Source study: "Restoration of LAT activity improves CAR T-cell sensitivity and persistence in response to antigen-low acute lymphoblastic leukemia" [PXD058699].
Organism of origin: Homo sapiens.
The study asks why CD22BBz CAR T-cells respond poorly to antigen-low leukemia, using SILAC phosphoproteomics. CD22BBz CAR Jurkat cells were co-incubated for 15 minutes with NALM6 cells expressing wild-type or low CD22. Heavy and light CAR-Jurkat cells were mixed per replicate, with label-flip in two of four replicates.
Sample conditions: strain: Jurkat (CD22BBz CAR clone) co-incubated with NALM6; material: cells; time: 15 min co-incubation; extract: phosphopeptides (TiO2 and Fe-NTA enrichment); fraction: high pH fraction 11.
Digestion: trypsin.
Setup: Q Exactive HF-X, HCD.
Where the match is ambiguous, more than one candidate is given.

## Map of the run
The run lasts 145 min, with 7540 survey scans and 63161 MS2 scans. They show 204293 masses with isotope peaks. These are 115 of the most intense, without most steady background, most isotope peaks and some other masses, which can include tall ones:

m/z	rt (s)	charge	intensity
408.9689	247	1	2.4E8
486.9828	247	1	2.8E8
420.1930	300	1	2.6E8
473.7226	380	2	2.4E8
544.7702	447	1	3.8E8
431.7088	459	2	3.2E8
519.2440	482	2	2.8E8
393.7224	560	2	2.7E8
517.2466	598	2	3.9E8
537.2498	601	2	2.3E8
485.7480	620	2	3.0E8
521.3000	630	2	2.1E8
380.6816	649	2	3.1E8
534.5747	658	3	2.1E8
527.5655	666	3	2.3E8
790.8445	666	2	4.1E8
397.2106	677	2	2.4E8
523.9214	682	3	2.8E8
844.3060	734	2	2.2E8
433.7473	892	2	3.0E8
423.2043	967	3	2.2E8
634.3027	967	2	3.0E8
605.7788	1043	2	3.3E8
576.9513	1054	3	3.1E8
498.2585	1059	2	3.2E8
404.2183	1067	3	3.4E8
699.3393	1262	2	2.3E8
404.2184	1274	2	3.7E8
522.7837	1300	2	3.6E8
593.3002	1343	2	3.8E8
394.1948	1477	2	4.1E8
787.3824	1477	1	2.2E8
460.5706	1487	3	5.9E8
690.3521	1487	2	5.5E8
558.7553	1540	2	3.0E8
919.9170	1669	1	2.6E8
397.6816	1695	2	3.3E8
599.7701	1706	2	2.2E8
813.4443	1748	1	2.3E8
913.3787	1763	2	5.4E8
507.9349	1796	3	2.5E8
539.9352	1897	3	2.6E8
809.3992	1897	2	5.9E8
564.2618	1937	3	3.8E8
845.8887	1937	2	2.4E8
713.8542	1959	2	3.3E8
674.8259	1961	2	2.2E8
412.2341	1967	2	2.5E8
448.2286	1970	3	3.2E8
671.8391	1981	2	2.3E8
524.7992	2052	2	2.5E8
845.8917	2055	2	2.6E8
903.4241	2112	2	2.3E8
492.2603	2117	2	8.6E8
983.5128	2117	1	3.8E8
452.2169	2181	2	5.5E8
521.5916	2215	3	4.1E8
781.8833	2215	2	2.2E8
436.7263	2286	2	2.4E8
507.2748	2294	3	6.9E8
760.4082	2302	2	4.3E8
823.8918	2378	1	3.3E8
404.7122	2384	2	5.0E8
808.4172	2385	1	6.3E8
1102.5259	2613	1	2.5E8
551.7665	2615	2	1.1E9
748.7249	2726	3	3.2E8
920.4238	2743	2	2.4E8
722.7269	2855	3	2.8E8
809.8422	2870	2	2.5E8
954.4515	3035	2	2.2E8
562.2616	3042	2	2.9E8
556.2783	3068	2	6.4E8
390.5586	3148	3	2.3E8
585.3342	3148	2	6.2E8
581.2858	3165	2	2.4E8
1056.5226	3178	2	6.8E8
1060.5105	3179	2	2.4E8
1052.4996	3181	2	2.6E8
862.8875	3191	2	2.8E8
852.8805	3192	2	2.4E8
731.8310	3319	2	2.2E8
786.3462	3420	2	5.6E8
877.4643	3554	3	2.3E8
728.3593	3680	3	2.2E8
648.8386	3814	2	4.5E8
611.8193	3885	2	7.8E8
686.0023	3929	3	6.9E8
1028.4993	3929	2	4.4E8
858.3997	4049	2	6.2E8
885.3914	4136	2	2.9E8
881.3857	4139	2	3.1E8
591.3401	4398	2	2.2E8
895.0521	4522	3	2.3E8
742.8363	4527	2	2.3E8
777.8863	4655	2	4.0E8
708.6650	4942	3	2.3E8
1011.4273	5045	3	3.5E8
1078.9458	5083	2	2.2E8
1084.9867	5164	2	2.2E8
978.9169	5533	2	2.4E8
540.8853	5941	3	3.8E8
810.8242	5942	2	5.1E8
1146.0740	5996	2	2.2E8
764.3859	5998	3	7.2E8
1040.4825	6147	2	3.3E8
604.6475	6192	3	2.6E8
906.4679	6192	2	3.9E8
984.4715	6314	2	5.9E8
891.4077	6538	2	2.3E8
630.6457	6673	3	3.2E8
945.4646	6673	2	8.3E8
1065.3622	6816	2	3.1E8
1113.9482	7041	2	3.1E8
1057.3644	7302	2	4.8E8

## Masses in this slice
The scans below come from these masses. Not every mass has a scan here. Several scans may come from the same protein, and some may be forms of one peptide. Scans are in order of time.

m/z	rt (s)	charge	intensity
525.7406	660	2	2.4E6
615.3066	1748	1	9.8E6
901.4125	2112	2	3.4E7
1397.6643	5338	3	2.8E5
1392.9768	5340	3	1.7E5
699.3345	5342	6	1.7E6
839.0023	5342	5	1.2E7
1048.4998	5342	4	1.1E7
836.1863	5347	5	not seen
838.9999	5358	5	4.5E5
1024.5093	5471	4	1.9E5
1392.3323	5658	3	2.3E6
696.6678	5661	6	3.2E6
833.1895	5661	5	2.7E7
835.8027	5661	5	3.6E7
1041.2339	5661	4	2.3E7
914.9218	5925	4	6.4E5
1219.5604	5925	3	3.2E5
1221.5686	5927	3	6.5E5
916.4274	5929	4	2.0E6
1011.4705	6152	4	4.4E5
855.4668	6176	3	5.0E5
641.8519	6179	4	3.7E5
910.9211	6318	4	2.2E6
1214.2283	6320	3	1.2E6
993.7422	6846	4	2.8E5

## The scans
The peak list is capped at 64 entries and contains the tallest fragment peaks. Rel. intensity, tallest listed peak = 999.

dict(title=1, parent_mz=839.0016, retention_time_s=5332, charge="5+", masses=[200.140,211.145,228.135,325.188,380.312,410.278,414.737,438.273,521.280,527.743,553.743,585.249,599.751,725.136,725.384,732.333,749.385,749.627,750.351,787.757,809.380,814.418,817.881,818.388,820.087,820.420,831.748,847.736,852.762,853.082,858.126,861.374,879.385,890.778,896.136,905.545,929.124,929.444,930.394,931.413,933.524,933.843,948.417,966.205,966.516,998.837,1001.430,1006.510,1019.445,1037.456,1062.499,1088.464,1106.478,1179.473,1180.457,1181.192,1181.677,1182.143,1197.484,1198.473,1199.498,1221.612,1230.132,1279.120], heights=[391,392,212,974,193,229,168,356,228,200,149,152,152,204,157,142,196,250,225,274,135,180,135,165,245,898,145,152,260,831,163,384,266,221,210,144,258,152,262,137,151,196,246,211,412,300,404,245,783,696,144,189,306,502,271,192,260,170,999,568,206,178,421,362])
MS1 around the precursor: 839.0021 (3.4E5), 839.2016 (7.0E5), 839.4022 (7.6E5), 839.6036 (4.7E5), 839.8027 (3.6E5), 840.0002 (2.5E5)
Possible peptides:
1. EGPTDHLESAC(+57.02)PLNLPLQNNHTAADM(+15.99)YLS(+79.97)PVR(+6.02)S(+79.97)PK(+4.03)K(+4.03): more likely than not, 65%
2. EGPTDHLESAC(+57.02)PLNLPLQNNHT(+79.97)AADM(+15.99)YLSPVR(+6.02)S(+79.97)PK(+4.03)K(+4.03): less likely, 10%
3. EGPTDHLESAC(+57.02)PLNLPLQNNHTAADM(+15.99)Y(+79.97)LSPVR(+6.02)S(+79.97)PK(+4.03)K(+4.03): less likely, 5%
From: Retinoblastoma-associated protein (RB1, P06400)
Peak annotations (best match):
b11+ 1197.484
PLN internal 325.188
y21+++ 853.082
b10-H2O+ 1019.445
b10+ 1037.456
b11-H2O+ 1179.473
y21-H3PO4++ 1230.132
b8-H2O+ 861.374
y21++ 1279.120
PLNL internal 438.273
y25+++ 998.837
b8+ 879.385
b7+ 750.351
y22+++ 890.778
y3+ 380.312
b15++ iso1 818.388
b7-H2O+ 732.333
b15++ 817.881

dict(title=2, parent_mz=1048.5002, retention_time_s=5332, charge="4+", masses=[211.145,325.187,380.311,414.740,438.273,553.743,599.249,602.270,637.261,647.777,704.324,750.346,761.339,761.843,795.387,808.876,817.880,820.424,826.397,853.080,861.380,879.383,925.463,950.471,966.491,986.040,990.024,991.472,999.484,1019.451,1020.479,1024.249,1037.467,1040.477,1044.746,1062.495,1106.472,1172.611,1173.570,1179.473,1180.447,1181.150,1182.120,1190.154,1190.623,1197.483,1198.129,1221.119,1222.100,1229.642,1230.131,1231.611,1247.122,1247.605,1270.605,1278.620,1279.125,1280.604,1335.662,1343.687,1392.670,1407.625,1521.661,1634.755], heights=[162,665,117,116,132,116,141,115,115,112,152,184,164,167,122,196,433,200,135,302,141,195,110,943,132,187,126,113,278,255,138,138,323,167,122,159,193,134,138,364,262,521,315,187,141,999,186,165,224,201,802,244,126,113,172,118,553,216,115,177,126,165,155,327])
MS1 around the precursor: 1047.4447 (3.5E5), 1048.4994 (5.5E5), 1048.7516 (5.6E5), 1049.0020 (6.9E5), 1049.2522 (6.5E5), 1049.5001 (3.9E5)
Possible peptides:
1. EGPTDHLESAC(+57.02)PLNLPLQNNHTAADM(+15.99)YLS(+79.97)PVR(+6.02)S(+79.97)PK(+4.03)K(+4.03): about even, 50%
2. EGPTDHLESAC(+57.02)PLNLPLQNNHT(+79.97)AADM(+15.99)YLSPVR(+6.02)S(+79.97)PK(+4.03)K(+4.03): less likely, 15%
3. EGPTDHLESAC(+57.02)PLNLPLQNNHT(+79.97)AADM(+15.99)YLS(+79.97)PVR(+6.02)SPK(+4.03)K(+4.03): less likely, 10%
4. EGPTDHLESAC(+57.02)PLNLPLQNNHTAADM(+15.99)Y(+79.97)LSPVR(+6.02)S(+79.97)PK(+4.03)K(+4.03): less likely, 5%
From: Retinoblastoma-associated protein (RB1, P06400)
Peak annotations (best match):
b11+ 1197.483
y21-H3PO4++ 1230.131
PLN internal 325.187
y21++ 1279.125
b15++ 817.880
b11-H2O+ 1179.473
b15+ 1634.755
b10+ 1037.467
y21+++ 853.080
b10-H2O+ 1019.451
b15-H2O++ 808.876
b8+ 879.383
b7+ 750.346
y23-H3PO4++ 1343.687
y21-NH3++ 1270.605
b28+++ 1040.477
b14++ iso1 761.843
b13+ 1407.625
b14++ 761.339
PL internal 211.145
b14+ 1521.661
b13++ 704.324
b8-H2O+ 861.380
b11++ 599.249
y24+++ 966.491
PLNL internal 438.273
y21-CH4SO++ 1247.122
y23++ 1392.670
y3+ 380.311
b6+ 637.261
y22++ 1335.662
b12++ 647.777

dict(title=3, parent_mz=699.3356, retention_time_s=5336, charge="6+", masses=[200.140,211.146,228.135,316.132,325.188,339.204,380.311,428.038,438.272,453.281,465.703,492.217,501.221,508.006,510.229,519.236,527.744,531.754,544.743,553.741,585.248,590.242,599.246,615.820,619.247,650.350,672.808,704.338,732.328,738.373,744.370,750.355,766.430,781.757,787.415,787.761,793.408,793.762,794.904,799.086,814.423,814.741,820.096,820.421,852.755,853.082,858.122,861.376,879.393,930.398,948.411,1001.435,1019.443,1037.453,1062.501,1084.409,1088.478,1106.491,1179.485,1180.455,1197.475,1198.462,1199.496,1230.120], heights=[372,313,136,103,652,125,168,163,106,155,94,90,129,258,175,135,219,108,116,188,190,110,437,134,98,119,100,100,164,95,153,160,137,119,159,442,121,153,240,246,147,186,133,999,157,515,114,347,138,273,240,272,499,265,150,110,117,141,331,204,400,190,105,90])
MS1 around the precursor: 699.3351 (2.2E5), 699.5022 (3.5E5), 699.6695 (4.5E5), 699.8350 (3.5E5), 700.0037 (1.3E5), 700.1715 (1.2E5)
Possible peptides:
1. EGPTDHLESAC(+57.02)PLNLPLQNNHTAADM(+15.99)YLS(+79.97)PVR(+6.02)S(+79.97)PK(+4.03)K(+4.03): about even, 45%
2. EGPTDHLESAC(+57.02)PLNLPLQNNHT(+79.97)AADM(+15.99)YLSPVR(+6.02)S(+79.97)PK(+4.03)K(+4.03): less likely, 10%
3. EGPTDHLESAC(+57.02)PLNLPLQNNHTAADM(+15.99)Y(+79.97)LSPVR(+6.02)S(+79.97)PK(+4.03)K(+4.03): less likely, 5%
From: Retinoblastoma-associated protein (RB1, P06400), if the peptide is right
Peak annotations (best match):
PLN internal 325.188
y21+++ 853.082
b10-H2O+ 1019.443
b11++ 599.246
b11+ 1197.475
b8-H2O+ 861.376
b11-H2O+ 1179.485
b10+ 1037.453
b26+++ 948.411
b10-H2O++ 510.229
y3+ 380.311
b7-H2O+ 732.328
b7+ 750.355
y7++ 453.281
b8+ 879.393
b10++ 519.236
PLQ internal 339.204
b11-H2O++ 590.242
PLNL internal 438.272
b6-H2O+ 619.247
y21-H3PO4++ 1230.120

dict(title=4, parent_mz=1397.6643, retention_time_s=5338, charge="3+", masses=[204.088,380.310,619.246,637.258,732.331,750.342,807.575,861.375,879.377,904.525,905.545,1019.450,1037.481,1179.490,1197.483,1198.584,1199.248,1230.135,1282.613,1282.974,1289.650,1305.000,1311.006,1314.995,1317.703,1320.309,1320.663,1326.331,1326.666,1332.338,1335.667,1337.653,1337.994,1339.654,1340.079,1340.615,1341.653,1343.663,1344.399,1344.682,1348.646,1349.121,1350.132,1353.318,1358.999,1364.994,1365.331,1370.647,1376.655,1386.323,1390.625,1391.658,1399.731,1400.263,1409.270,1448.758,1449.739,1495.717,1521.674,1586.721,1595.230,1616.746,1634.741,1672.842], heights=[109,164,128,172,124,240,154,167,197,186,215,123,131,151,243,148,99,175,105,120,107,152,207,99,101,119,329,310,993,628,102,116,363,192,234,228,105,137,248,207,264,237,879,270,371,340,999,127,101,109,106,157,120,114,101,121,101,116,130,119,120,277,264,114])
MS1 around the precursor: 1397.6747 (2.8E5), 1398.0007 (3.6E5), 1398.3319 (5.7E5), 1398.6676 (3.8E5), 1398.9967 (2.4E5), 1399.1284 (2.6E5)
Possible peptides:
1. EGPTDHLESAC(+57.02)PLNLPLQNNHTAADM(+15.99)YLS(+79.97)PVR(+6.02)S(+79.97)PK(+4.03)K(+4.03): highly likely, 85%
From: Retinoblastoma-associated protein (RB1, P06400)
Peak annotations:
prec-H3PO4+++ iso1 1365.331
y22-H2O++ 1326.666
prec-H3PO4+++ 1364.994
b15-H2O+ 1616.746
b25++ 1348.646
b15+ 1634.741
b11+ 1197.483
b7+ 750.342
y7+ 905.545
b8+ 879.377
y21-H3PO4++ 1230.135
b6+ 637.258
b8-H2O+ 861.375
y3+ 380.310
prec-H2O+++ 1391.658
y7-H3PO4+ 807.575
b11-H2O+ 1179.490
y23-H3PO4++ 1343.663
b14+ 1521.674
b6-H2O+ 619.246
b7-H2O+ 732.331
b10-H2O+ 1019.450
y25-H3PO4++ 1448.758
y11+ 1495.717
b24-NH3++ 1282.613
y22++ 1335.667

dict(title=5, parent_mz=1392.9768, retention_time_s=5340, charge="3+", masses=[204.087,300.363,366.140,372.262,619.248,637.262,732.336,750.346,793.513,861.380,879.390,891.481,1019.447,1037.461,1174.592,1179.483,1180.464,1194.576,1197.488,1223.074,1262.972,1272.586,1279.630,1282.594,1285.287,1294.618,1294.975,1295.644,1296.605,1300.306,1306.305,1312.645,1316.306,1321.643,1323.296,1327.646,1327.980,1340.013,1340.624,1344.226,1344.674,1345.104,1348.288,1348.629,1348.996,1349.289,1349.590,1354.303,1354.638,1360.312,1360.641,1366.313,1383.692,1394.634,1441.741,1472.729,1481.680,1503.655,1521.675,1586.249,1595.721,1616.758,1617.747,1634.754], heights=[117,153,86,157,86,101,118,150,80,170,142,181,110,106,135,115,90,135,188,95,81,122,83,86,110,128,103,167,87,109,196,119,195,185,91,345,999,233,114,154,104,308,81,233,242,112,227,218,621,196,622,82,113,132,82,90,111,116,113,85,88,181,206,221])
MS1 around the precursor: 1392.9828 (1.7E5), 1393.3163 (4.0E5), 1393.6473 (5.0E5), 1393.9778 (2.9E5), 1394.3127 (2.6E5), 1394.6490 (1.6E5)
Against scan 4, the neutral mass is about 14.06 Da lighter. Recurring here: that scan's b6+, b7+, b8+, b11+, b14+, b15+ and b25++. Moved by the same mass: scan 4's y7+ to 891.481, y11+ to 1481.680.
Possible peptides:
1. EGPTDHLESAC(+57.02)PLNLPLQNNHTAADM(+15.99)YLS(+79.97)PVRS(+79.97)PKK: more likely than not, 75%
2. EGPTDHLESAC(+57.02)PLNLPLQNNHTAADM(+15.99)Y(+79.97)LSPVRS(+79.97)PKK: less likely, 10%
From: Retinoblastoma-associated protein (RB1, P06400)
Peak annotations (best match):
prec-H3PO4+++ iso1 1360.641
b25++ 1348.629
b15+ 1634.754
b15-H2O+ iso1 1617.747
prec-H3PO4+++ 1360.312
b11+ 1197.488
y7+ 891.481
b15-H2O+ 1616.758
b8-H2O+ 861.380
y3+ 372.262
b7+ 750.346
b8+ 879.390
b7-H2O+ 732.336
b11-H2O+ 1179.483
y11-H3PO4+ 1383.692
b14+ 1521.675
y11+ 1481.680
b10-H2O+ 1019.447
b10+ 1037.461
b6+ 637.262
b6-H2O+ 619.248
b24-NH3++ 1282.594
y22-H3PO4++ 1279.630
y25-H3PO4++ 1441.741
y7-H3PO4+ 793.513

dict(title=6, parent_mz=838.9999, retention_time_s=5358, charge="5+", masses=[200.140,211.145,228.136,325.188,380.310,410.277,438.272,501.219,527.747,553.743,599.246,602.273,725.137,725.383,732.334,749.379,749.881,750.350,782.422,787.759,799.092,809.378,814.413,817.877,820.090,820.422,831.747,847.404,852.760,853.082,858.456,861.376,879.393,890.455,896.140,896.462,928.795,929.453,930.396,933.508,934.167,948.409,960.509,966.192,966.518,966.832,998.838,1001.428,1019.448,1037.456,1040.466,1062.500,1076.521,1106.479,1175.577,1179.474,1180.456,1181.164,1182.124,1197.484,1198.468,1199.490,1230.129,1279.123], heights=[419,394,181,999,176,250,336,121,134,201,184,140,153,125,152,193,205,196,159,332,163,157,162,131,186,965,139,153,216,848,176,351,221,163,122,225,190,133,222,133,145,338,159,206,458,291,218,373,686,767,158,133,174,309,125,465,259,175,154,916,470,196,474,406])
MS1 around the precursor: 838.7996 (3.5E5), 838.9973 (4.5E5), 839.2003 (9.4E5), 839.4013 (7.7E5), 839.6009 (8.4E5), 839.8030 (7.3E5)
Possible peptides:
1. EGPTDHLESAC(+57.02)PLNLPLQNNHTAADM(+15.99)YLS(+79.97)PVR(+6.02)S(+79.97)PK(+4.03)K(+4.03): about even, 40%
2. EGPTDHLESAC(+57.02)PLNLPLQNNHT(+79.97)AADM(+15.99)YLSPVR(+6.02)S(+79.97)PK(+4.03)K(+4.03): less likely, 5%
3. EGPTDHLESAC(+57.02)PLNLPLQNNHT(+79.97)AADM(+15.99)YLS(+79.97)PVR(+6.02)SPK(+4.03)K(+4.03): less likely, 5%
From: Retinoblastoma-associated protein (RB1, P06400), if the peptide is right
Peak annotations (best match):
PLN internal 325.188
b11+ 1197.484
y21+++ 853.082
b10+ 1037.456
b10-H2O+ 1019.448
y21-H3PO4++ 1230.129
b11-H2O+ 1179.474
y21++ 1279.123
b8-H2O+ 861.376
b9-H2O+ 948.409
PLNL internal 438.272
b8+ 879.393
y25+++ 998.838
b7+ 750.350
y23+++ 928.795
b11++ 599.246
y3+ 380.310
b28+++ 1040.466
b15-NH3++ 809.378
b7-H2O+ 732.334
b15++ 817.877

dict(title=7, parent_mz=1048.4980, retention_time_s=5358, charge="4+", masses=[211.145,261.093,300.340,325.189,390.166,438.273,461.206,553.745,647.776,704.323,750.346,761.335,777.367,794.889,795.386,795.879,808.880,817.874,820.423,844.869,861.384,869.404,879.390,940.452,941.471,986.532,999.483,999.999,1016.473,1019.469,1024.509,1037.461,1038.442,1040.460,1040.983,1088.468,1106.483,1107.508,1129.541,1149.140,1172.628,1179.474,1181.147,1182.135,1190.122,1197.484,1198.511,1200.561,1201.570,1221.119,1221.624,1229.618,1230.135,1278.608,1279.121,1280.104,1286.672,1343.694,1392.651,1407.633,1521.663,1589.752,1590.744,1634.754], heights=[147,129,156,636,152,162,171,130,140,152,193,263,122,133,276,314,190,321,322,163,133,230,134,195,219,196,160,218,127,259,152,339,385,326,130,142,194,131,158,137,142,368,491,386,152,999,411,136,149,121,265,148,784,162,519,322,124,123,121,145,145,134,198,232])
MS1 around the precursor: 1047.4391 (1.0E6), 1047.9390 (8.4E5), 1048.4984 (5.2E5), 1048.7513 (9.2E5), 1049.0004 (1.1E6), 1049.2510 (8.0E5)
Possible peptides:
1. EGPTDHLESAC(+57.02)PLNLPLQNNHTAADM(+15.99)YLS(+79.97)PVR(+6.02)S(+79.97)PK(+4.03)K(+4.03): about even, 50%
2. EGPTDHLESAC(+57.02)PLNLPLQNNHT(+79.97)AADM(+15.99)YLSPVR(+6.02)S(+79.97)PK(+4.03)K(+4.03): less likely, 15%
3. EGPTDHLESAC(+57.02)PLNLPLQNNHT(+79.97)AADM(+15.99)YLS(+79.97)PVR(+6.02)SPK(+4.03)K(+4.03): less likely, 10%
4. EGPTDHLESAC(+57.02)PLNLPLQNNHTAADM(+15.99)Y(+79.97)LSPVR(+6.02)S(+79.97)PK(+4.03)K(+4.03): less likely, 5%
From: Retinoblastoma-associated protein (RB1, P06400), if the peptide is right
Peak annotations (best match):
b11+ 1197.484
y21-H3PO4++ 1230.135
PLN internal 325.189
y21++ 1279.121
b11-H2O+ 1179.474
b10+ 1037.461
b28+++ 1040.460
b15++ 817.874
b14++ 761.335
b15+ 1634.754
b7+ 750.346
b15-H2O++ 808.880
PLNL internal 438.273
b13++ 704.323
b14+ 1521.663
b13+ 1407.633
b12++ 647.776
b8+ 879.390
b8-H2O+ 861.384
y22-H3PO4++ 1286.672
y23-H3PO4++ 1343.694
y23++ 1392.651

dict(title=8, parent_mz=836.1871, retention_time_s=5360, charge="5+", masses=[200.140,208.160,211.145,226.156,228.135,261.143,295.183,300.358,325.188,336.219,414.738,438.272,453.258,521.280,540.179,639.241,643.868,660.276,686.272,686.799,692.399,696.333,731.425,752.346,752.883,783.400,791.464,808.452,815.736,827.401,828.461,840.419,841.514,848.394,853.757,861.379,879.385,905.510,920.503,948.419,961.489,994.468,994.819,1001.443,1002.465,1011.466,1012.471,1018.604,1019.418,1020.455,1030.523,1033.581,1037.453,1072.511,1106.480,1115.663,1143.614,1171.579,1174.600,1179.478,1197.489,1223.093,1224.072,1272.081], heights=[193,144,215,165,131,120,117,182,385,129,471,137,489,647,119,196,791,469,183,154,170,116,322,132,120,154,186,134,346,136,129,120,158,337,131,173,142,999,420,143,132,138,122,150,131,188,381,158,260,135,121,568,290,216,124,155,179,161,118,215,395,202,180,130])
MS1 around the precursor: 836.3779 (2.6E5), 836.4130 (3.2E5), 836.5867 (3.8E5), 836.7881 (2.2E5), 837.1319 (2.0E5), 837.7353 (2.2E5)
Possible peptides:
1. EGPTDHLESAC(+57.02)PLNLPLQNNHTAADM(+15.99)YLS(+79.97)PVRS(+79.97)PKK: less likely, 35%
2. EGPTDHLESAC(+57.02)PLNLPLQNNHT(+79.97)AADM(+15.99)YLSPVRS(+79.97)PKK: less likely, 10%
3. EGPTDHLESAC(+57.02)PLNLPLQNNHT(+79.97)AADM(+15.99)YLS(+79.97)PVRSPKK: less likely, 5%
From: Retinoblastoma-associated protein (RB1, P06400), if the peptide is right
Peak annotations (best match):
b11+ 1197.489
y21+++ 848.394
b10+ 1037.453
b11-H2O+ 1179.478
y21-H3PO4++ 1223.093
b8-H2O+ 861.379
y9+ 1171.579
b26+++ 948.419
b8+ 879.385
y21++ 1272.081

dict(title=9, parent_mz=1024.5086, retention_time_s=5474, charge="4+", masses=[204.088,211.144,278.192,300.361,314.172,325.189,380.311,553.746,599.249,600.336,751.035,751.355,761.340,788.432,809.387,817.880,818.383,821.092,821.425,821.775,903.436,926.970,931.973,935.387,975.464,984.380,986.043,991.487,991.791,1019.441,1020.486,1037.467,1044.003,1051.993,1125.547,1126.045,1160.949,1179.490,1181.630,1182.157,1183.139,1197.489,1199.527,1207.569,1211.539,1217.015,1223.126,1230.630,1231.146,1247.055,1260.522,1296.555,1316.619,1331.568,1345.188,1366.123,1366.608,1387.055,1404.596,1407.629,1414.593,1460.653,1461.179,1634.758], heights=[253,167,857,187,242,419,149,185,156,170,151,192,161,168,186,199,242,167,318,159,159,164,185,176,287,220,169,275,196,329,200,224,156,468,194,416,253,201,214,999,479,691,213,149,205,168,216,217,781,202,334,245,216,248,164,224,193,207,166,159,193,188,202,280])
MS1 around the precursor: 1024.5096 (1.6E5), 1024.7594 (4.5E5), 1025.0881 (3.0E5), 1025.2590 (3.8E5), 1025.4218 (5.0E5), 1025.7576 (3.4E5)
Possible peptides:
1. EGPTDHLESAC(+57.02)PLNLPLQNNHTAADMYLSPVR(+6.02)S(+79.97)PK(+4.03)K(+4.03): less likely, 35%
2. EGPTDHLESAC(+57.02)PLNLPLQNNHTAADMYLS(+79.97)PVR(+6.02)SPK(+4.03)K(+4.03): less likely, 20%
From: Retinoblastoma-associated protein (RB1, P06400), if the peptide is right
Peak annotations (best match):
y21-H3PO4++ 1182.157
y21++ 1231.146
b11+ 1197.489
PLN internal 325.189
b10-H2O+ 1019.441
y21+++ iso1 821.425
b15+ 1634.758
b15++ iso1 818.383
b10+ 1037.467
b11-H2O+ 1179.490
b15++ 817.880
y21+++ 821.092
b14++ 761.340
b13+ 1407.629
b11++ 599.249
b19++ 1044.003
y3+ 380.311

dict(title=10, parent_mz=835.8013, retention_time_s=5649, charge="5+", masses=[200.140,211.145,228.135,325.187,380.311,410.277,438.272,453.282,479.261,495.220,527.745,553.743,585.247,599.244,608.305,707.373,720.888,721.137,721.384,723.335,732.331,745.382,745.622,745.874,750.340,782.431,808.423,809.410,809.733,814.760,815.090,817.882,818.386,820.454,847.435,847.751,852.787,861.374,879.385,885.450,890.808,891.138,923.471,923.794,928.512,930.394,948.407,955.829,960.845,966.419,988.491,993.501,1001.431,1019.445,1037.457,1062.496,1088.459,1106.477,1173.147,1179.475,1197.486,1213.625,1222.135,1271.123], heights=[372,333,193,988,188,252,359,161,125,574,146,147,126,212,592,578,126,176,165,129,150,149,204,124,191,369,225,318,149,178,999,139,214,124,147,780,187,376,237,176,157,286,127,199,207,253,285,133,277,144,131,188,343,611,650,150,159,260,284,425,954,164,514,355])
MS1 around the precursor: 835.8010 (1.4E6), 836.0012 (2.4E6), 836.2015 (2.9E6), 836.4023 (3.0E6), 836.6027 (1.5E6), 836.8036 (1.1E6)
Against scan 4, the neutral mass is about 16.00 Da lighter. The peaks in common include that scan's b7+, b8+, b11+ and y3+.
Possible peptides:
1. EGPTDHLESAC(+57.02)PLNLPLQNNHTAADMYLS(+79.97)PVR(+6.02)S(+79.97)PK(+4.03)K(+4.03): more likely than not, 65%
2. EGPTDHLESAC(+57.02)PLNLPLQNNHT(+79.97)AADMYLSPVR(+6.02)S(+79.97)PK(+4.03)K(+4.03): less likely, 15%
3. EGPTDHLESAC(+57.02)PLNLPLQNNHTAADMY(+79.97)LSPVR(+6.02)S(+79.97)PK(+4.03)K(+4.03): less likely, 10%
From: Retinoblastoma-associated protein (RB1, P06400)
Peak annotations (best match):
PLN internal 325.187
b11+ 1197.486
y21+++ 847.751
b10+ 1037.457
b10-H2O+ 1019.445
DHLE internal 495.220
y21-H3PO4++ 1222.135
b11-H2O+ 1179.475
b8-H2O+ 861.374
PLNL internal 438.272
y21++ 1271.123
b9-H2O+ 948.407
b8+ 879.385
b15++ iso1 818.386
b11++ 599.244
b7+ 750.340
y3+ 380.311
y25+++ 993.501
y22+++ 885.450
y7++ 453.282
b7-H2O+ 732.331
b9+ 966.419
b15++ 817.882
y23+++ 923.471

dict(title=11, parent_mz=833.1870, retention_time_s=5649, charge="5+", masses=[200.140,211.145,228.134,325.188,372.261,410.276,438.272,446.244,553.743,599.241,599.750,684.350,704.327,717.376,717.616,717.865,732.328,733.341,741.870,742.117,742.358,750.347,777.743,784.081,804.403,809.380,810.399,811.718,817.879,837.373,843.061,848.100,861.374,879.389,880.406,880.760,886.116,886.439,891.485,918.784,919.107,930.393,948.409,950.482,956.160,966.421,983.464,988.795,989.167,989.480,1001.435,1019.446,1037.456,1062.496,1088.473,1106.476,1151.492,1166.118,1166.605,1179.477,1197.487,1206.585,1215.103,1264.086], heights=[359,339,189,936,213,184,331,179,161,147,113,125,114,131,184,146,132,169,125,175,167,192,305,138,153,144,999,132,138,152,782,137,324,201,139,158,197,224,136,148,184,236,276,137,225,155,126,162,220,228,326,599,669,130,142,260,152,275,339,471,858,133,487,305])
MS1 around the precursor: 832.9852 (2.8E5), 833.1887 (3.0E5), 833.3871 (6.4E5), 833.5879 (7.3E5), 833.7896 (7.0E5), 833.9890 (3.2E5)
Possible peptides:
1. EGPTDHLESAC(+57.02)PLNLPLQNNHTAADMYLS(+79.97)PVRS(+79.97)PKK via the M+1 peak: more likely than not, 70%
2. EGPTDHLESAC(+57.02)PLNLPLQNNHTAADMY(+79.97)LSPVRS(+79.97)PKK via the M+1 peak: less likely, 20%
From: Retinoblastoma-associated protein (RB1, P06400)
Peak annotations (best match):
PLN internal 325.188
b11+ 1197.487
y21+++ 843.061
b10+ 1037.456
b10-H2O+ 1019.446
y21-H3PO4++ 1215.103
b11-H2O+ 1179.477
LN-CO internal 200.140
PL internal 211.145
PLNL internal 438.272
b8-H2O+ 861.374
y21++ 1264.086
b9-H2O+ 948.409
y3+ 372.261
b8+ 879.389
b7+ 750.347
LN internal 228.134
y7++ 446.244
y11++ 733.341
y22+++ 880.760
b9+ 966.421
b11++ 599.241
b15++ 817.879
y7+ 891.485
b7-H2O+ 732.328
y11-H3PO4++ 684.350
y12-H3PO4++ 741.870

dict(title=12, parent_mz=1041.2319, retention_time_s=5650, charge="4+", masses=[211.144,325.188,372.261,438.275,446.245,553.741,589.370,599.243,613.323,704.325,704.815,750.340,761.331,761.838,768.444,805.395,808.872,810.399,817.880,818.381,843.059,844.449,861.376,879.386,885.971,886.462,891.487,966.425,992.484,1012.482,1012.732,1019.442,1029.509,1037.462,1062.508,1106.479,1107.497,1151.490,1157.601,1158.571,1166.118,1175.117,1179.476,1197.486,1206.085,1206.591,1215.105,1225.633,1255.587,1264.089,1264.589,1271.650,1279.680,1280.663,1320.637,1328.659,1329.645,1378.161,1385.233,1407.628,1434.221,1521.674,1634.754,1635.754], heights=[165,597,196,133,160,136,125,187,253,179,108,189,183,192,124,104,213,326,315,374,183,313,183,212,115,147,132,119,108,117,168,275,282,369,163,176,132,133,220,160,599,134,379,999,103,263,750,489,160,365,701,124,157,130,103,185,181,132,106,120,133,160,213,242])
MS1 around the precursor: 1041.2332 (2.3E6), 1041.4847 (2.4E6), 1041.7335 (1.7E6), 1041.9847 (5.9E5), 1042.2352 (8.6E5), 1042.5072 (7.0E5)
Possible peptides:
1. EGPTDHLESAC(+57.02)PLNLPLQNNHTAADMYLS(+79.97)PVRS(+79.97)PKK via the M+1 peak: more likely than not, 70%
2. EGPTDHLESAC(+57.02)PLNLPLQNNHTAADMY(+79.97)LSPVRS(+79.97)PKK via the M+1 peak: less likely, 10%
3. EGPTDHLESAC(+57.02)PLNLPLQNNHT(+79.97)AADMYLSPVRS(+79.97)PKK via the M+1 peak: less likely, 10%
From: Retinoblastoma-associated protein (RB1, P06400)
Peak annotations (best match):
b11+ 1197.486
y21-H3PO4++ 1215.105
y21++ iso1 1264.589
PLN internal 325.188
b11-H2O+ 1179.476
b15++ iso1 818.381
b10+ 1037.462
y21++ 1264.089
b15++ 817.880
b10-H2O+ 1019.442
b15+ iso1 1635.754
b15+ 1634.754
b15-H2O++ 808.872
b8+ 879.386
y3+ 372.261
b14++ iso1 761.838
b7+ 750.340
b11++ 599.243
y23-H3PO4++ 1328.659
y21+++ 843.059
b14++ 761.331
b8-H2O+ 861.376
b13++ 704.325
PL internal 211.144
y7++ 446.245
b23++ 1255.587
b14+ 1521.674
PLNL internal 438.275
y7+ 891.487
y22-H3PO4++ 1271.650
b13+ 1407.628
b9+ 966.425
y22++ 1320.637

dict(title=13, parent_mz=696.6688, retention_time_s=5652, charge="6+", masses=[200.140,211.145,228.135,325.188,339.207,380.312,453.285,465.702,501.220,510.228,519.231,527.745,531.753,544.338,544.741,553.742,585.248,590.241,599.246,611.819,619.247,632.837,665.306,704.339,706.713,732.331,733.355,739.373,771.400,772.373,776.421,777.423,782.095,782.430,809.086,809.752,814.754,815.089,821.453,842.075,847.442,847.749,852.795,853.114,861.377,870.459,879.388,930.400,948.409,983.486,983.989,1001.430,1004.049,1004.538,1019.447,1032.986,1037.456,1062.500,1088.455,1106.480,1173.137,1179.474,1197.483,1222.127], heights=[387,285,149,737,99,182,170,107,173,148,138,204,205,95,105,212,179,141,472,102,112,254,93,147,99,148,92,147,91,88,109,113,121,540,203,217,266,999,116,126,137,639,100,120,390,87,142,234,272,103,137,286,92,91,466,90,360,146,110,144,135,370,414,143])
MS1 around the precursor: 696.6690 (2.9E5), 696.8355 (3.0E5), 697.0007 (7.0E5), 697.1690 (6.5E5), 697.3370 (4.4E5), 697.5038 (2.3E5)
Compared with scan 4, this peptide measures about 16.00 Da lighter. Recurring here: scan 4's b8+, b11+ and y3+.
Possible peptides:
1. EGPTDHLESAC(+57.02)PLNLPLQNNHTAADMYLS(+79.97)PVR(+6.02)S(+79.97)PK(+4.03)K(+4.03): about even, 50%
From: Retinoblastoma-associated protein (RB1, P06400), if the peptide is right
Peak annotations:
PLN internal 325.188
y21+++ 847.749
b11++ 599.246
b10-H2O+ 1019.447
b11+ 1197.483
b8-H2O+ 861.377
b11-H2O+ 1179.474
b10+ 1037.456
b9-H2O+ 948.409
y3+ 380.312
y7++ 453.285
b7-H2O+ 732.331
b10-H2O++ 510.228
y21-H3PO4++ 1222.127
b8+ 879.388
b11-H2O++ 590.241
b10++ 519.231
b6-H2O+ 619.247
y9-H3PO4++ 544.338
y15-H3PO4++ 870.459

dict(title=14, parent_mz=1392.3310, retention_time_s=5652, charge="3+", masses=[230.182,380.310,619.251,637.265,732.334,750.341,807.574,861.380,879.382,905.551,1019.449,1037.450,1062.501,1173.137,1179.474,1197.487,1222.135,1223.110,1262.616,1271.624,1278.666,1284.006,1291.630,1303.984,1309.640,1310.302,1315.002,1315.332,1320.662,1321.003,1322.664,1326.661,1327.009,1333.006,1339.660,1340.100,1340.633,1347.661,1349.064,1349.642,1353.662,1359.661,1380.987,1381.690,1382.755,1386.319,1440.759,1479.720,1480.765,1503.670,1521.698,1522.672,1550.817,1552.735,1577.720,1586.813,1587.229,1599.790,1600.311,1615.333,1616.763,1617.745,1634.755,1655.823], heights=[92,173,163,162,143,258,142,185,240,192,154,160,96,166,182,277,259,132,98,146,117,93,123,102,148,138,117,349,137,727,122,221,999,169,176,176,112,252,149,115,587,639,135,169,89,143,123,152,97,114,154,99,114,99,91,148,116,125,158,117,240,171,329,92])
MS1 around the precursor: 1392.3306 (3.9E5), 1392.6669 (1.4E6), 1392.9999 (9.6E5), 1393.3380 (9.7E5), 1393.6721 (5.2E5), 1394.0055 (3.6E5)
Relative to scan 4, this peptide measures about 16.00 Da lighter. Shared peaks include that scan's b6+, b7+, b8+, b11+, b15+, y3+ and y7+. Moved by the same mass: that scan's y11+ to 1479.720.
Possible peptides:
1. EGPTDHLESAC(+57.02)PLNLPLQNNHTAADMYLS(+79.97)PVR(+6.02)S(+79.97)PK(+4.03)K(+4.03): more likely than not, 80%
From: Retinoblastoma-associated protein (RB1, P06400), if the peptide is right
Peak annotations:
prec-H3PO4+++ 1359.661
b15+ 1634.755
b11+ 1197.487
y21-H3PO4++ 1222.135
b7+ 750.341
b15-H2O+ 1616.763
b8+ 879.382
y7+ 905.551
b8-H2O+ 861.380
b11-H2O+ 1179.474
b25-NH3++ 1340.100
y3+ 380.310
b15-NH3+ 1617.745
b6-H2O+ 619.251
b6+ 637.265
b10+ 1037.450
b10-H2O+ 1019.449
y11+ 1479.720
b7-H2O+ 732.334
prec-H2O+++ 1386.319
y7-H3PO4+ 807.574
y28-H3PO4++ 1599.790
y25-H3PO4++ 1440.759
y22-H3PO4++ 1278.666
b14-H2O+ 1503.670
y21-NH3++ 1262.616
y25-H2O++ 1480.765
PK(+4.03) internal 230.182
y12-NH3+ 1577.720

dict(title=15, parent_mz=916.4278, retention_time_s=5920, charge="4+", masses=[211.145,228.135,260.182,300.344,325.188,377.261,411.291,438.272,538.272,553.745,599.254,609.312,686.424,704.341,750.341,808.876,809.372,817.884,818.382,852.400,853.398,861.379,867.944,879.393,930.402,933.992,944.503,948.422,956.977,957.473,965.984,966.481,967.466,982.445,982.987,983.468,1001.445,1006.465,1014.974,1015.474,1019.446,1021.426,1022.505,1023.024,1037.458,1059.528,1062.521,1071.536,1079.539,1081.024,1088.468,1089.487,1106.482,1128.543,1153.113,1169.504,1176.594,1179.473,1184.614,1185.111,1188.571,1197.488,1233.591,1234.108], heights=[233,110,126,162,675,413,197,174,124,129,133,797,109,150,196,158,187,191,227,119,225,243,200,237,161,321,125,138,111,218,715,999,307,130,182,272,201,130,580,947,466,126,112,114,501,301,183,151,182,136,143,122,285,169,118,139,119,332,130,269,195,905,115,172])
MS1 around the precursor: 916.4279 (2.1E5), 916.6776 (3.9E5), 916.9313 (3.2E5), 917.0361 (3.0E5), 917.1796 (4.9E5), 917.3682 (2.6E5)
Against scan 4, this peptide measures about 528.29 Da lighter. Shared peaks include scan 4's b7+, b8+ and b11+. Shifted by that mass: that scan's y7+ to 377.261 (y3+ here).
Possible peptides:
1. EGPTDHLESAC(+57.02)PLNLPLQNNHTAADM(+15.99)YLS(+79.97)PVR(+6.02): more likely than not, 80%
2. EGPTDHLESAC(+57.02)PLNLPLQNNHT(+79.97)AADM(+15.99)YLSPVR(+6.02): less likely, 5%
From: Retinoblastoma-associated protein (RB1, P06400)
Peak annotations (best match):
y17-H3PO4++ iso1 966.481
y17++ iso1 1015.474
b11+ 1197.488
y17-H3PO4++ 965.984
PLN internal 325.188
y17++ 1014.974
b10+ 1037.458
b10-H2O+ 1019.446
y3+ 377.261
b11-H2O+ 1179.473
y21-H3PO4++ iso1 1185.111
b8-H2O+ 861.379
b8+ 879.393
b15++ iso1 818.382
b7+ 750.341
b15++ 817.884
b15-NH3++ 809.372
y18-H2O++ 1062.521
y19-H3PO4++ 1079.539
PLNL internal 438.272
y19++ 1128.543
b15-H2O++ 808.876
b26+++ 948.422
b11++ 599.254
y17-NH3++ 1006.465
y21-H3PO4++ 1184.614
y21++ 1233.591
y18-H3PO4++ 1022.505

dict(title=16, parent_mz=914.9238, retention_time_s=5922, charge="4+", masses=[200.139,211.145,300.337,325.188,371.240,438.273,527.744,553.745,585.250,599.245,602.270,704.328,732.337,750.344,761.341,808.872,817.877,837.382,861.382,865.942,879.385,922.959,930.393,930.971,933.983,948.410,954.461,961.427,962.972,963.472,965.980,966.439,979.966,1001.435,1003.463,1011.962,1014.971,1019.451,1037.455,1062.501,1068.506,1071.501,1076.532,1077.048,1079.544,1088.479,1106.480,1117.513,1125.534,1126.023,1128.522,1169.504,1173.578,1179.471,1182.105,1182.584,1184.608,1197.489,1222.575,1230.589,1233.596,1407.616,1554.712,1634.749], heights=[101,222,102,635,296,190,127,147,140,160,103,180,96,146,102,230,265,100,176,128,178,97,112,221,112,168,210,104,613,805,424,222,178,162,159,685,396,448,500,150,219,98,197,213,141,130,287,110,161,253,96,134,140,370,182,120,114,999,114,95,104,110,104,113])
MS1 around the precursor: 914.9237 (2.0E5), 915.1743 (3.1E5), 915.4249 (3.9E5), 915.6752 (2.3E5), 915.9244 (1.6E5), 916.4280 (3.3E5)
Against scan 4, the neutral mass is about 534.30 Da lighter. Recurring here: scan 4's b7+, b8+, b11+ and b15+. Moved by the same mass, divided by the ion's charge: scan 4's y7+ to 371.240 (y3+ here), y11+ to 961.427 (y7+ here), y22++ to 1068.506 (y18++ here).
Possible peptides:
1. EGPTDHLESAC(+57.02)PLNLPLQNNHTAADM(+15.99)YLS(+79.97)PVR: highly likely, 85%
From: Retinoblastoma-associated protein (RB1, P06400)
Peak annotations:
b11+ 1197.489
y17-H3PO4++ iso1 963.472
y17++ 1011.962
PLN internal 325.188
y17-H3PO4++ 962.972
b10+ 1037.455
b10-H2O+ 1019.451
b11-H2O+ 1179.471
y3+ 371.240
b15++ 817.877
b15-H2O++ 808.872
PL internal 211.145
y18++ 1068.506
y19-H3PO4++ 1076.532
PLNL internal 438.273
b8+ 879.385
y17-CH4SO++ 979.966
b8-H2O+ 861.382
y19++ 1125.534
b11++ 599.245
y17-NH3++ 1003.463
b7+ 750.344
b15+ 1634.749
b13+ 1407.616
y7+ 961.427
b14++ 761.341
b23+++ 837.382
b17++ 922.959
b7-H2O+ 732.337
y21++ 1230.589

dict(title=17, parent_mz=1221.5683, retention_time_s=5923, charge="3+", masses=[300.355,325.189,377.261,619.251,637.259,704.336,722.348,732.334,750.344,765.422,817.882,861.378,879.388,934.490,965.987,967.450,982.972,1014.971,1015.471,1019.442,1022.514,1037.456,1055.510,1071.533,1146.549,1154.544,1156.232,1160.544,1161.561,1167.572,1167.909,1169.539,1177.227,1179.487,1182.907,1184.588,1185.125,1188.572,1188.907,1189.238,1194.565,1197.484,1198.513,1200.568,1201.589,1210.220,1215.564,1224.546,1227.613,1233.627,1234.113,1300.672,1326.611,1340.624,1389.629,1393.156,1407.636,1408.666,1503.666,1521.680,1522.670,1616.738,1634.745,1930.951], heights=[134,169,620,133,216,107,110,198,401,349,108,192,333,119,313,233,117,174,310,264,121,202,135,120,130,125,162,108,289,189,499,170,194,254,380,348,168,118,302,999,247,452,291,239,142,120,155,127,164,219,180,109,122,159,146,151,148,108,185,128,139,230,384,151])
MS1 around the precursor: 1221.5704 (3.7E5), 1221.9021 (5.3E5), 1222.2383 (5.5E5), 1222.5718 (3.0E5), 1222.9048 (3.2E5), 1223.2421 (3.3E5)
Relative to scan 16, the neutral mass is about 6.02 Da heavier. Shared peaks include scan 16's b7+, b8+, b10+, b11+, b13+, b15+ and b15++. Shifted by that mass, divided by the ion's charge: scan 16's y3+ to 377.261, y7+ to 967.450, y17++ to 1014.971.
Possible peptides:
1. EGPTDHLESAC(+57.02)PLNLPLQNNHTAADM(+15.99)YLS(+79.97)PVR(+6.02): highly likely, 90%
From: Retinoblastoma-associated protein (RB1, P06400)
Peak annotations:
prec-H3PO4+++ iso1 1189.238
y3+ 377.261
b11+ 1197.484
b7+ 750.344
b15+ 1634.745
b8+ 879.388
y17-H3PO4++ 965.987
y17++ iso1 1015.471
prec-H3PO4+++ 1188.907
b10-H2O+ 1019.442
b11-H2O+ 1179.487
y7+ 967.450
b15-H2O+ 1616.738
b6+ 637.259
b10+ 1037.456
b7-H2O+ 732.334
b8-H2O+ 861.378
b27++ 1503.666
y17++ 1014.971
b21++ 1169.539
PLN internal 325.189
y11-H3PO4+ 1227.613
y23-NH3++ 1340.624
prec-H2O+++ 1215.564
y17-H3PO4+ 1930.951
b13+ 1407.636
b13-H2O+ 1389.629
b14+ iso1 1522.670
b6-H2O+ 619.251
b14+ 1521.680
y10+ 1224.546
y18-H3PO4++ 1022.514
y17-CH4SO++ 982.972
a7+ 722.348
b15++ 817.882
b21-H2O++ 1160.544

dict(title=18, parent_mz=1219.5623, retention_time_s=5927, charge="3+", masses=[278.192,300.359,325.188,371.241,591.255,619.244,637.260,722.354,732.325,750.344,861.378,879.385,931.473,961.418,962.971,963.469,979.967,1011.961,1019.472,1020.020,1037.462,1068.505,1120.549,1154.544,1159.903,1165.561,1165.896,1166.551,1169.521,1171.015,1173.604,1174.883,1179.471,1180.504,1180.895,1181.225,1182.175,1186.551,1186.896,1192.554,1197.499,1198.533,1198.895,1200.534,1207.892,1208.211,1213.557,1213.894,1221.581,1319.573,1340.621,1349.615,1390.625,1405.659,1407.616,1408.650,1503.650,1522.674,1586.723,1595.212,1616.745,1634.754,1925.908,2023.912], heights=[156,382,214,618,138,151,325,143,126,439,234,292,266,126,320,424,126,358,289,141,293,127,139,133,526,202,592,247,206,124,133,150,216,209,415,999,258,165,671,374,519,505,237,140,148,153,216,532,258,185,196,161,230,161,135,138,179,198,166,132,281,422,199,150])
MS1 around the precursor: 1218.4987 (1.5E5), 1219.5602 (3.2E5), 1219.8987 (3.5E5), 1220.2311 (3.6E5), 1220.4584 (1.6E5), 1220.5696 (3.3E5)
The same neutral mass as scan 16, in a different charge state and at about the same time. The peaks in common include that scan's b10+, b11+, b13+, b15+, y3+, y7+, y17++ and y18++.
Possible peptides:
1. EGPTDHLESAC(+57.02)PLNLPLQNNHTAADM(+15.99)YLS(+79.97)PVR: highly likely, 90%
From: Retinoblastoma-associated protein (RB1, P06400)
Peak annotations:
prec-H3PO4+++ 1186.896
y3+ 371.241
prec-NH3+++ 1213.894
b11+ 1197.499
b7+ 750.344
y17-H3PO4++ iso1 963.469
b15+ 1634.754
y17++ 1011.961
b6+ 637.260
y17-H3PO4++ 962.971
b10+ 1037.462
b8+ 879.385
b15-H2O+ 1616.745
b8-H2O+ 861.378
prec-H2O+++ 1213.557
b11-H2O+ 1179.471
PLN internal 325.188
y11+ 1319.573
b6-H2O+ 619.244
a7+ 722.354
y10-H3PO4+ 1120.549
b13+ 1407.616
y18++ 1068.505
y7+ 961.418
y17-CH4SO++ 979.967

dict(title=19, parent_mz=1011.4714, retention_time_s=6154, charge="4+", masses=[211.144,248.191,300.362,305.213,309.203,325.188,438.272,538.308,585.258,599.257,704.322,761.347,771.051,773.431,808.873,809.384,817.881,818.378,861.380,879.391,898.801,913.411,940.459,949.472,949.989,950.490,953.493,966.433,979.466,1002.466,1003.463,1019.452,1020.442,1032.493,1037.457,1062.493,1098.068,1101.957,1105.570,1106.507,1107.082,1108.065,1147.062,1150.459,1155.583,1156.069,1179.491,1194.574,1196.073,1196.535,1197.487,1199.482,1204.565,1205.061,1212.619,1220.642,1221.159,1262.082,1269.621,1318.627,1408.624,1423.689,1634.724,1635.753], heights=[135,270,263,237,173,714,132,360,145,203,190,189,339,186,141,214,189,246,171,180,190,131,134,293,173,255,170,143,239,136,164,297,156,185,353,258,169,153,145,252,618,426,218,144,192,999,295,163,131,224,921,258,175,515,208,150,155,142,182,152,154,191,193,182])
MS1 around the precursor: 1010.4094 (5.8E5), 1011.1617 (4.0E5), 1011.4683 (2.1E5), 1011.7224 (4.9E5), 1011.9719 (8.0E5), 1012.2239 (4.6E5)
Against scan 4, this peptide measures about 148.11 Da lighter. The peaks in common include that scan's b8+, b11+ and b15+.
Possible peptides:
1. EGPTDHLESAC(+57.02)PLNLPLQNNHTAADMYLS(+79.97)PVR(+6.02)S(+79.97)PK(+4.03): more likely than not, 70%
2. EGPTDHLESAC(+57.02)PLNLPLQNNHTAADMY(+79.97)LSPVR(+6.02)S(+79.97)PK(+4.03): less likely, 10%
3. EGPTDHLESAC(+57.02)PLNLPLQNNHT(+79.97)AADMYLSPVR(+6.02)S(+79.97)PK(+4.03): less likely, 5%
From: Retinoblastoma-associated protein (RB1, P06400)
Peak annotations (best match):
y20-H3PO4++ 1156.069
b11+ 1197.487
PLN internal 325.188
y20++ 1205.061
b10+ 1037.457
b10-H2O+ 1019.452
b11-H2O+ 1179.491
y24+++ 949.472
y2+ 248.191
b15++ iso1 818.378
y20-NH3++ 1196.535
y21-H3PO4++ 1212.619
b11++ 599.257
b15+ 1634.724
y24++ 1423.689
b13++ 704.322
b14++ 761.347
b15++ 817.881
y6+ 773.431
y22-H3PO4++ 1269.621
b8+ 879.391
b8-H2O+ 861.380
y22++ 1318.627
b9+ 966.433
b15-H2O++ 808.873
PL internal 211.144
PLNL internal 438.272
y20-H2O++ 1196.073
y15-NH3++ 913.411

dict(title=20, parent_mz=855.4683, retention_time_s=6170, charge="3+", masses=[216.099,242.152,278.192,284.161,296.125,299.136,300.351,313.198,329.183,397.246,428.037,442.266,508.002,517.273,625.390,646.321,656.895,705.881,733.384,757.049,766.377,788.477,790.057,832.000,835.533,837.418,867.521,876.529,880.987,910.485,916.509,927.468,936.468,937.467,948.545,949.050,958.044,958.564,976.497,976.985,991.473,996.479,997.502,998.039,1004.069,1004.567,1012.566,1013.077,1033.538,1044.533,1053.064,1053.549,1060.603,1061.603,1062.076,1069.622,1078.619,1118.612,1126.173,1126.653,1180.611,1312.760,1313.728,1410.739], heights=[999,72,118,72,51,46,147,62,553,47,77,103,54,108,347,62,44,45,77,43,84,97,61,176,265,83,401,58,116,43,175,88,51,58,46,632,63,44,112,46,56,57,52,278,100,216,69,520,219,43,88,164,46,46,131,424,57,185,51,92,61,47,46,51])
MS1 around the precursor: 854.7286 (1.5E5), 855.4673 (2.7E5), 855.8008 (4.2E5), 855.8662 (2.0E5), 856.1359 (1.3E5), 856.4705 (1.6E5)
Possible peptides:
1. TNILQYASTR(+6.02)PPTLS(+79.97)PIPHIPR(+6.02): highly likely, 85%
2. TNILQYASTR(+6.02)PPT(+79.97)LSPIPHIPR(+6.02): less likely, 10%
From: Retinoblastoma-associated protein (RB1, P06400)
Peak annotations (best match):
b2+ 216.099
y17-H3PO4++ 949.050
b3+ 329.183
y18-H3PO4++ 1013.077
y19-H3PO4++ 1069.622
y16-H3PO4++ 867.521
y5+ 625.390
y17++ 998.039
y7+ 835.533
y19++ 1118.612
y15-H3PO4++ 832.000
y16++ 916.509
y18-NH3++ 1053.549
y18++ 1062.076
y2+ 278.192
y15++ 880.987
b4+ 442.266
y14-H3PO4++ 788.477
y18-H2O++ 1053.064
b6+ 733.384
LQ internal 242.152
y5++ 313.198
y20-H3PO4++ 1126.173
y11+ 1313.728
y12++ 705.881
y12-H3PO4++ 656.895

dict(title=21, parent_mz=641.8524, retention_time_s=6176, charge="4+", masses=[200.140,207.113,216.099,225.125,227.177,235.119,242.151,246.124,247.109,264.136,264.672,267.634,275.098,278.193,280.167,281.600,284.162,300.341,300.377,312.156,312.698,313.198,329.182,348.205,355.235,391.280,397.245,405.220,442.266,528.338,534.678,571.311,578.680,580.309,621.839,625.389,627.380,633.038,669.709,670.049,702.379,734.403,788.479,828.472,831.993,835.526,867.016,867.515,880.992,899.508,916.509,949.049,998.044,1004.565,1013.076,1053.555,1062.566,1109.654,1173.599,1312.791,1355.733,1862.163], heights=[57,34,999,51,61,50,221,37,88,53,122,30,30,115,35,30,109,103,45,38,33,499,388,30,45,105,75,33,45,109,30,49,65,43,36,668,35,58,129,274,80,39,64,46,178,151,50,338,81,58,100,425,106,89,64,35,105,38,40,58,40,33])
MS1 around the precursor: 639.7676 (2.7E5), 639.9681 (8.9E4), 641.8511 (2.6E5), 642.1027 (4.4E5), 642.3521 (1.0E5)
Same neutral mass as scan 20, in a different charge state and at about the same time. Shared peaks include that scan's b4+, y2+, y5+, y5++, y7+, y15++, y16++ and y17++.
Possible peptides:
1. TNILQYASTR(+6.02)PPTLS(+79.97)PIPHIPR(+6.02): highly likely, 90%
2. TNILQYASTR(+6.02)PPT(+79.97)LSPIPHIPR(+6.02): less likely, 10%
From: Retinoblastoma-associated protein (RB1, P06400)
Peak annotations (best match):
b2+ 216.099
y5+ 625.389
y5++ 313.198
y17-H3PO4++ 949.049
b3+ 329.182
y16-H3PO4++ 867.515
LQ internal 242.151
y15-H3PO4++ 831.993
y7+ 835.526
y4++ 264.672
y2+ 278.193
y4+ 528.338
y17++ 998.044
y3+ 391.280
y16++ 916.509
y15++ 880.992
y18-H3PO4++ 1013.076
y14-H3PO4++ 788.479
IL internal 227.177
y12-H3PO4+ 1312.791
PH internal 235.119
y14-H2O++ 828.472
b4+ 442.266
ILQ internal 355.235
b3-NH3+ 312.156
y18-NH3++ 1053.555
IPH internal 348.205

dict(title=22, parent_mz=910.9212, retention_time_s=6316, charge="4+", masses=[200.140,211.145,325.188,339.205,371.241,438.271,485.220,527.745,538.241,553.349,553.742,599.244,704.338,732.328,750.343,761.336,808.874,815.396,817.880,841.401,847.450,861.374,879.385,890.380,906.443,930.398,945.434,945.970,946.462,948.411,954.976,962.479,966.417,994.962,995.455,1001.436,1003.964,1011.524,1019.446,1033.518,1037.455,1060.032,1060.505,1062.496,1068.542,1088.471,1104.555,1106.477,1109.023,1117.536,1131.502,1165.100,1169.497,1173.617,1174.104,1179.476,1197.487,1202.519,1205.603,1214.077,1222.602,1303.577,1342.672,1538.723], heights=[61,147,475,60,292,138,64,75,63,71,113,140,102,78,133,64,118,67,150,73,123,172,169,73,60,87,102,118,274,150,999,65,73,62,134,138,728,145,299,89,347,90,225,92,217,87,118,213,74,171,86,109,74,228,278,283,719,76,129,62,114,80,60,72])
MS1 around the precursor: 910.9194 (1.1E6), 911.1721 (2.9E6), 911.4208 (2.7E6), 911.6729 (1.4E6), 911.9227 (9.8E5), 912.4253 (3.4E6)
Compared with scan 18, this peptide measures about 16.01 Da lighter. Recurring here: that scan's b7+, b8+, b10+, b11+ and y3+. Moved by the same mass, divided by the ion's charge: scan 18's y11+ to 1303.577, y17++ to 1003.964, y18++ to 1060.505.
Possible peptides:
1. EGPTDHLESAC(+57.02)PLNLPLQNNHTAADMYLS(+79.97)PVR: almost certain, 99%
From: Retinoblastoma-associated protein (RB1, P06400)
Peak annotations:
y17-H3PO4++ 954.976
y17++ 1003.964
b11+ 1197.487
PLN internal 325.188
b10+ 1037.455
b10-H2O+ 1019.446
y3+ 371.241
b11-H2O+ 1179.476
y21-H3PO4++ 1173.617
y18++ 1060.505
y19-H3PO4++ 1068.542
b8-H2O+ 861.374
y19++ 1117.536
b8+ 879.385
b15++ 817.880
b9-H2O+ 948.411
PL internal 211.145
y18-H3PO4++ 1011.524
b11++ 599.244
PLNL internal 438.271
y17-NH3++ 995.455
b7+ 750.343
y11-H3PO4+ 1205.603
y7-H3PO4+ 847.450
b15-H2O++ 808.874
y10-H3PO4+ 1104.555
y21++ 1222.602
y7+ 945.434
y9-H3PO4+ 1033.518
y9+ 1131.502
y11+ 1303.577
b7-H2O+ 732.328
a11+ 1169.497
y19-NH3++ 1109.023
y15-NH3++ 890.380
b9+ 966.417
y5-H3PO4+ 553.349
y21+++ 815.396
y8-H3PO4+ 962.479
b14++ 761.336
C(+57.02)PLN internal 485.220
y4+ 538.241
y17-H2O++ 994.962
y21-NH3++ 1214.077
y12-H3PO4+ 1342.672
y16-H3PO4++ 906.443
PLQ internal 339.205

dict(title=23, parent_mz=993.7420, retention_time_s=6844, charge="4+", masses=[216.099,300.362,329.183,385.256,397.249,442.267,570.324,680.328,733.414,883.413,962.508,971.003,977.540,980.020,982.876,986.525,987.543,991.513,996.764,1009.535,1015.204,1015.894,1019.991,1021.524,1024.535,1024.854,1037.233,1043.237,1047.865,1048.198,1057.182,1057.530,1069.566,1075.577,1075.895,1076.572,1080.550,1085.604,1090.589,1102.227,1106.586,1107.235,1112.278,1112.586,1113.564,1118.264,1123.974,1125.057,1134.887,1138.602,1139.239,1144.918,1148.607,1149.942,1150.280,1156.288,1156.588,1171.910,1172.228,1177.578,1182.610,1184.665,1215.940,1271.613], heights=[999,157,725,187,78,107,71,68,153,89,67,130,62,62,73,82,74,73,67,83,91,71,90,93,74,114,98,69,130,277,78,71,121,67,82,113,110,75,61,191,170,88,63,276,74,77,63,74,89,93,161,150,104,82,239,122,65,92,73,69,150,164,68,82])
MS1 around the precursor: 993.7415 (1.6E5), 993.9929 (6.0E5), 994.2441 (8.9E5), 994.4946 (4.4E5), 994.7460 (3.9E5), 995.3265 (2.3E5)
Compared with scan 20, this peptide measures about 1407.56 Da heavier. Shared peaks include that scan's b2+, b3+ and b4+.
Possible peptides:
1. TNILQYASTRPPTLS(+79.97)PIPHIPRS(+79.97)PYKFPSS(+79.97)PLR: about even, 55%
2. TNILQYASTRPPTLS(+79.97)PIPHIPRS(+79.97)PYKFPS(+79.97)SPLR: less likely, 15%
3. TNILQYASTRPPT(+79.97)LSPIPHIPRS(+79.97)PYKFPSS(+79.97)PLR: less likely, 5%
From: Retinoblastoma-associated protein (RB1, P06400), if the peptide is right
Peak annotations (best match):
b2+ 216.099
b3+ 329.183
y3+ 385.256
y16-H3PO4++ 971.003
b4+ 442.267
b10+ 1148.607
y16++ 1019.991
y28+++ 1134.887
y7+ 883.413
y10+ 1271.613
y18++ 1125.057
b5+ 570.324
y29+++ 1177.578
y16+++ 680.328

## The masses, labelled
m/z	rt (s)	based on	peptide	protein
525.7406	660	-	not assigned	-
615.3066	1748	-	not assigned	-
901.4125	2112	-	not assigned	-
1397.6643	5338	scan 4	EGPTDHLESAC(+57.02)PLNLPLQNNHTAADM(+15.99)YLS(+79.97)PVR(+6.02)S(+79.97)PK(+4.03)K(+4.03)	RB1
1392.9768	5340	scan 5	EGPTDHLESAC(+57.02)PLNLPLQNNHTAADM(+15.99)YLS(+79.97)PVRS(+79.97)PKK (site uncertain)	RB1
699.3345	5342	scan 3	EGPTDHLESAC(+57.02)PLNLPLQNNHTAADM(+15.99)YLS(+79.97)PVR(+6.02)S(+79.97)PK(+4.03)K(+4.03) (only a guess)	RB1, if the peptide is right
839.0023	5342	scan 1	EGPTDHLESAC(+57.02)PLNLPLQNNHTAADM(+15.99)YLS(+79.97)PVR(+6.02)S(+79.97)PK(+4.03)K(+4.03) (site uncertain)	RB1
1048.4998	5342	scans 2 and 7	EGPTDHLESAC(+57.02)PLNLPLQNNHTAADM(+15.99)YLS(+79.97)PVR(+6.02)S(+79.97)PK(+4.03)K(+4.03) (site uncertain)	RB1
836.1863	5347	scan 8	EGPTDHLESAC(+57.02)PLNLPLQNNHTAADM(+15.99)YLS(+79.97)PVRS(+79.97)PKK (only a guess)	RB1, if the peptide is right
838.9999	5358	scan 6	EGPTDHLESAC(+57.02)PLNLPLQNNHTAADM(+15.99)YLS(+79.97)PVR(+6.02)S(+79.97)PK(+4.03)K(+4.03) (only a guess)	RB1, if the peptide is right
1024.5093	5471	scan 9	EGPTDHLESAC(+57.02)PLNLPLQNNHTAADMYLSPVR(+6.02)S(+79.97)PK(+4.03)K(+4.03) (only a guess)	RB1, if the peptide is right
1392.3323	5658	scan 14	EGPTDHLESAC(+57.02)PLNLPLQNNHTAADMYLS(+79.97)PVR(+6.02)S(+79.97)PK(+4.03)K(+4.03) (uncertain)	RB1, if the peptide is right
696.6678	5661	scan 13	EGPTDHLESAC(+57.02)PLNLPLQNNHTAADMYLS(+79.97)PVR(+6.02)S(+79.97)PK(+4.03)K(+4.03) (uncertain)	RB1, if the peptide is right
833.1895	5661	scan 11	EGPTDHLESAC(+57.02)PLNLPLQNNHTAADMYLS(+79.97)PVRS(+79.97)PKK via the M+1 peak (site uncertain)	RB1
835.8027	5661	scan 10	EGPTDHLESAC(+57.02)PLNLPLQNNHTAADMYLS(+79.97)PVR(+6.02)S(+79.97)PK(+4.03)K(+4.03) (site uncertain)	RB1
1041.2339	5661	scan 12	EGPTDHLESAC(+57.02)PLNLPLQNNHTAADMYLS(+79.97)PVRS(+79.97)PKK via the M+1 peak (site uncertain)	RB1
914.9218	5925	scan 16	EGPTDHLESAC(+57.02)PLNLPLQNNHTAADM(+15.99)YLS(+79.97)PVR	RB1
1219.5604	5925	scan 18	EGPTDHLESAC(+57.02)PLNLPLQNNHTAADM(+15.99)YLS(+79.97)PVR	RB1
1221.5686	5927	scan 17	EGPTDHLESAC(+57.02)PLNLPLQNNHTAADM(+15.99)YLS(+79.97)PVR(+6.02)	RB1
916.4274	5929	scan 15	EGPTDHLESAC(+57.02)PLNLPLQNNHTAADM(+15.99)YLS(+79.97)PVR(+6.02) (site uncertain)	RB1
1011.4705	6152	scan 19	EGPTDHLESAC(+57.02)PLNLPLQNNHTAADMYLS(+79.97)PVR(+6.02)S(+79.97)PK(+4.03) (site uncertain)	RB1
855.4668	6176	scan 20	TNILQYASTR(+6.02)PPTLS(+79.97)PIPHIPR(+6.02) (site uncertain)	RB1
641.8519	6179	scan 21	TNILQYASTR(+6.02)PPTLS(+79.97)PIPHIPR(+6.02) (site uncertain)	RB1
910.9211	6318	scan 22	EGPTDHLESAC(+57.02)PLNLPLQNNHTAADMYLS(+79.97)PVR	RB1
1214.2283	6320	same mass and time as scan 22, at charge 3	EGPTDHLESAC(+57.02)PLNLPLQNNHTAADMYLS(+79.97)PVR	RB1
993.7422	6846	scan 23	TNILQYASTRPPTLS(+79.97)PIPHIPRS(+79.97)PYKFPSS(+79.97)PLR (uncertain)	RB1, if the peptide is right

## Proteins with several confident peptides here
- Scans 1, 2, 4, 5, 10, 11, 12, 15, 16, 17, 18, 19, 20, 21 and 22: 4 peptides of Retinoblastoma-associated protein (RB1, P06400). These scans cover residues 580-615 and 766-787 of its 928 residues. Scans 3, 6, 7, 8, 9, 13, 14 and 23 may belong here too.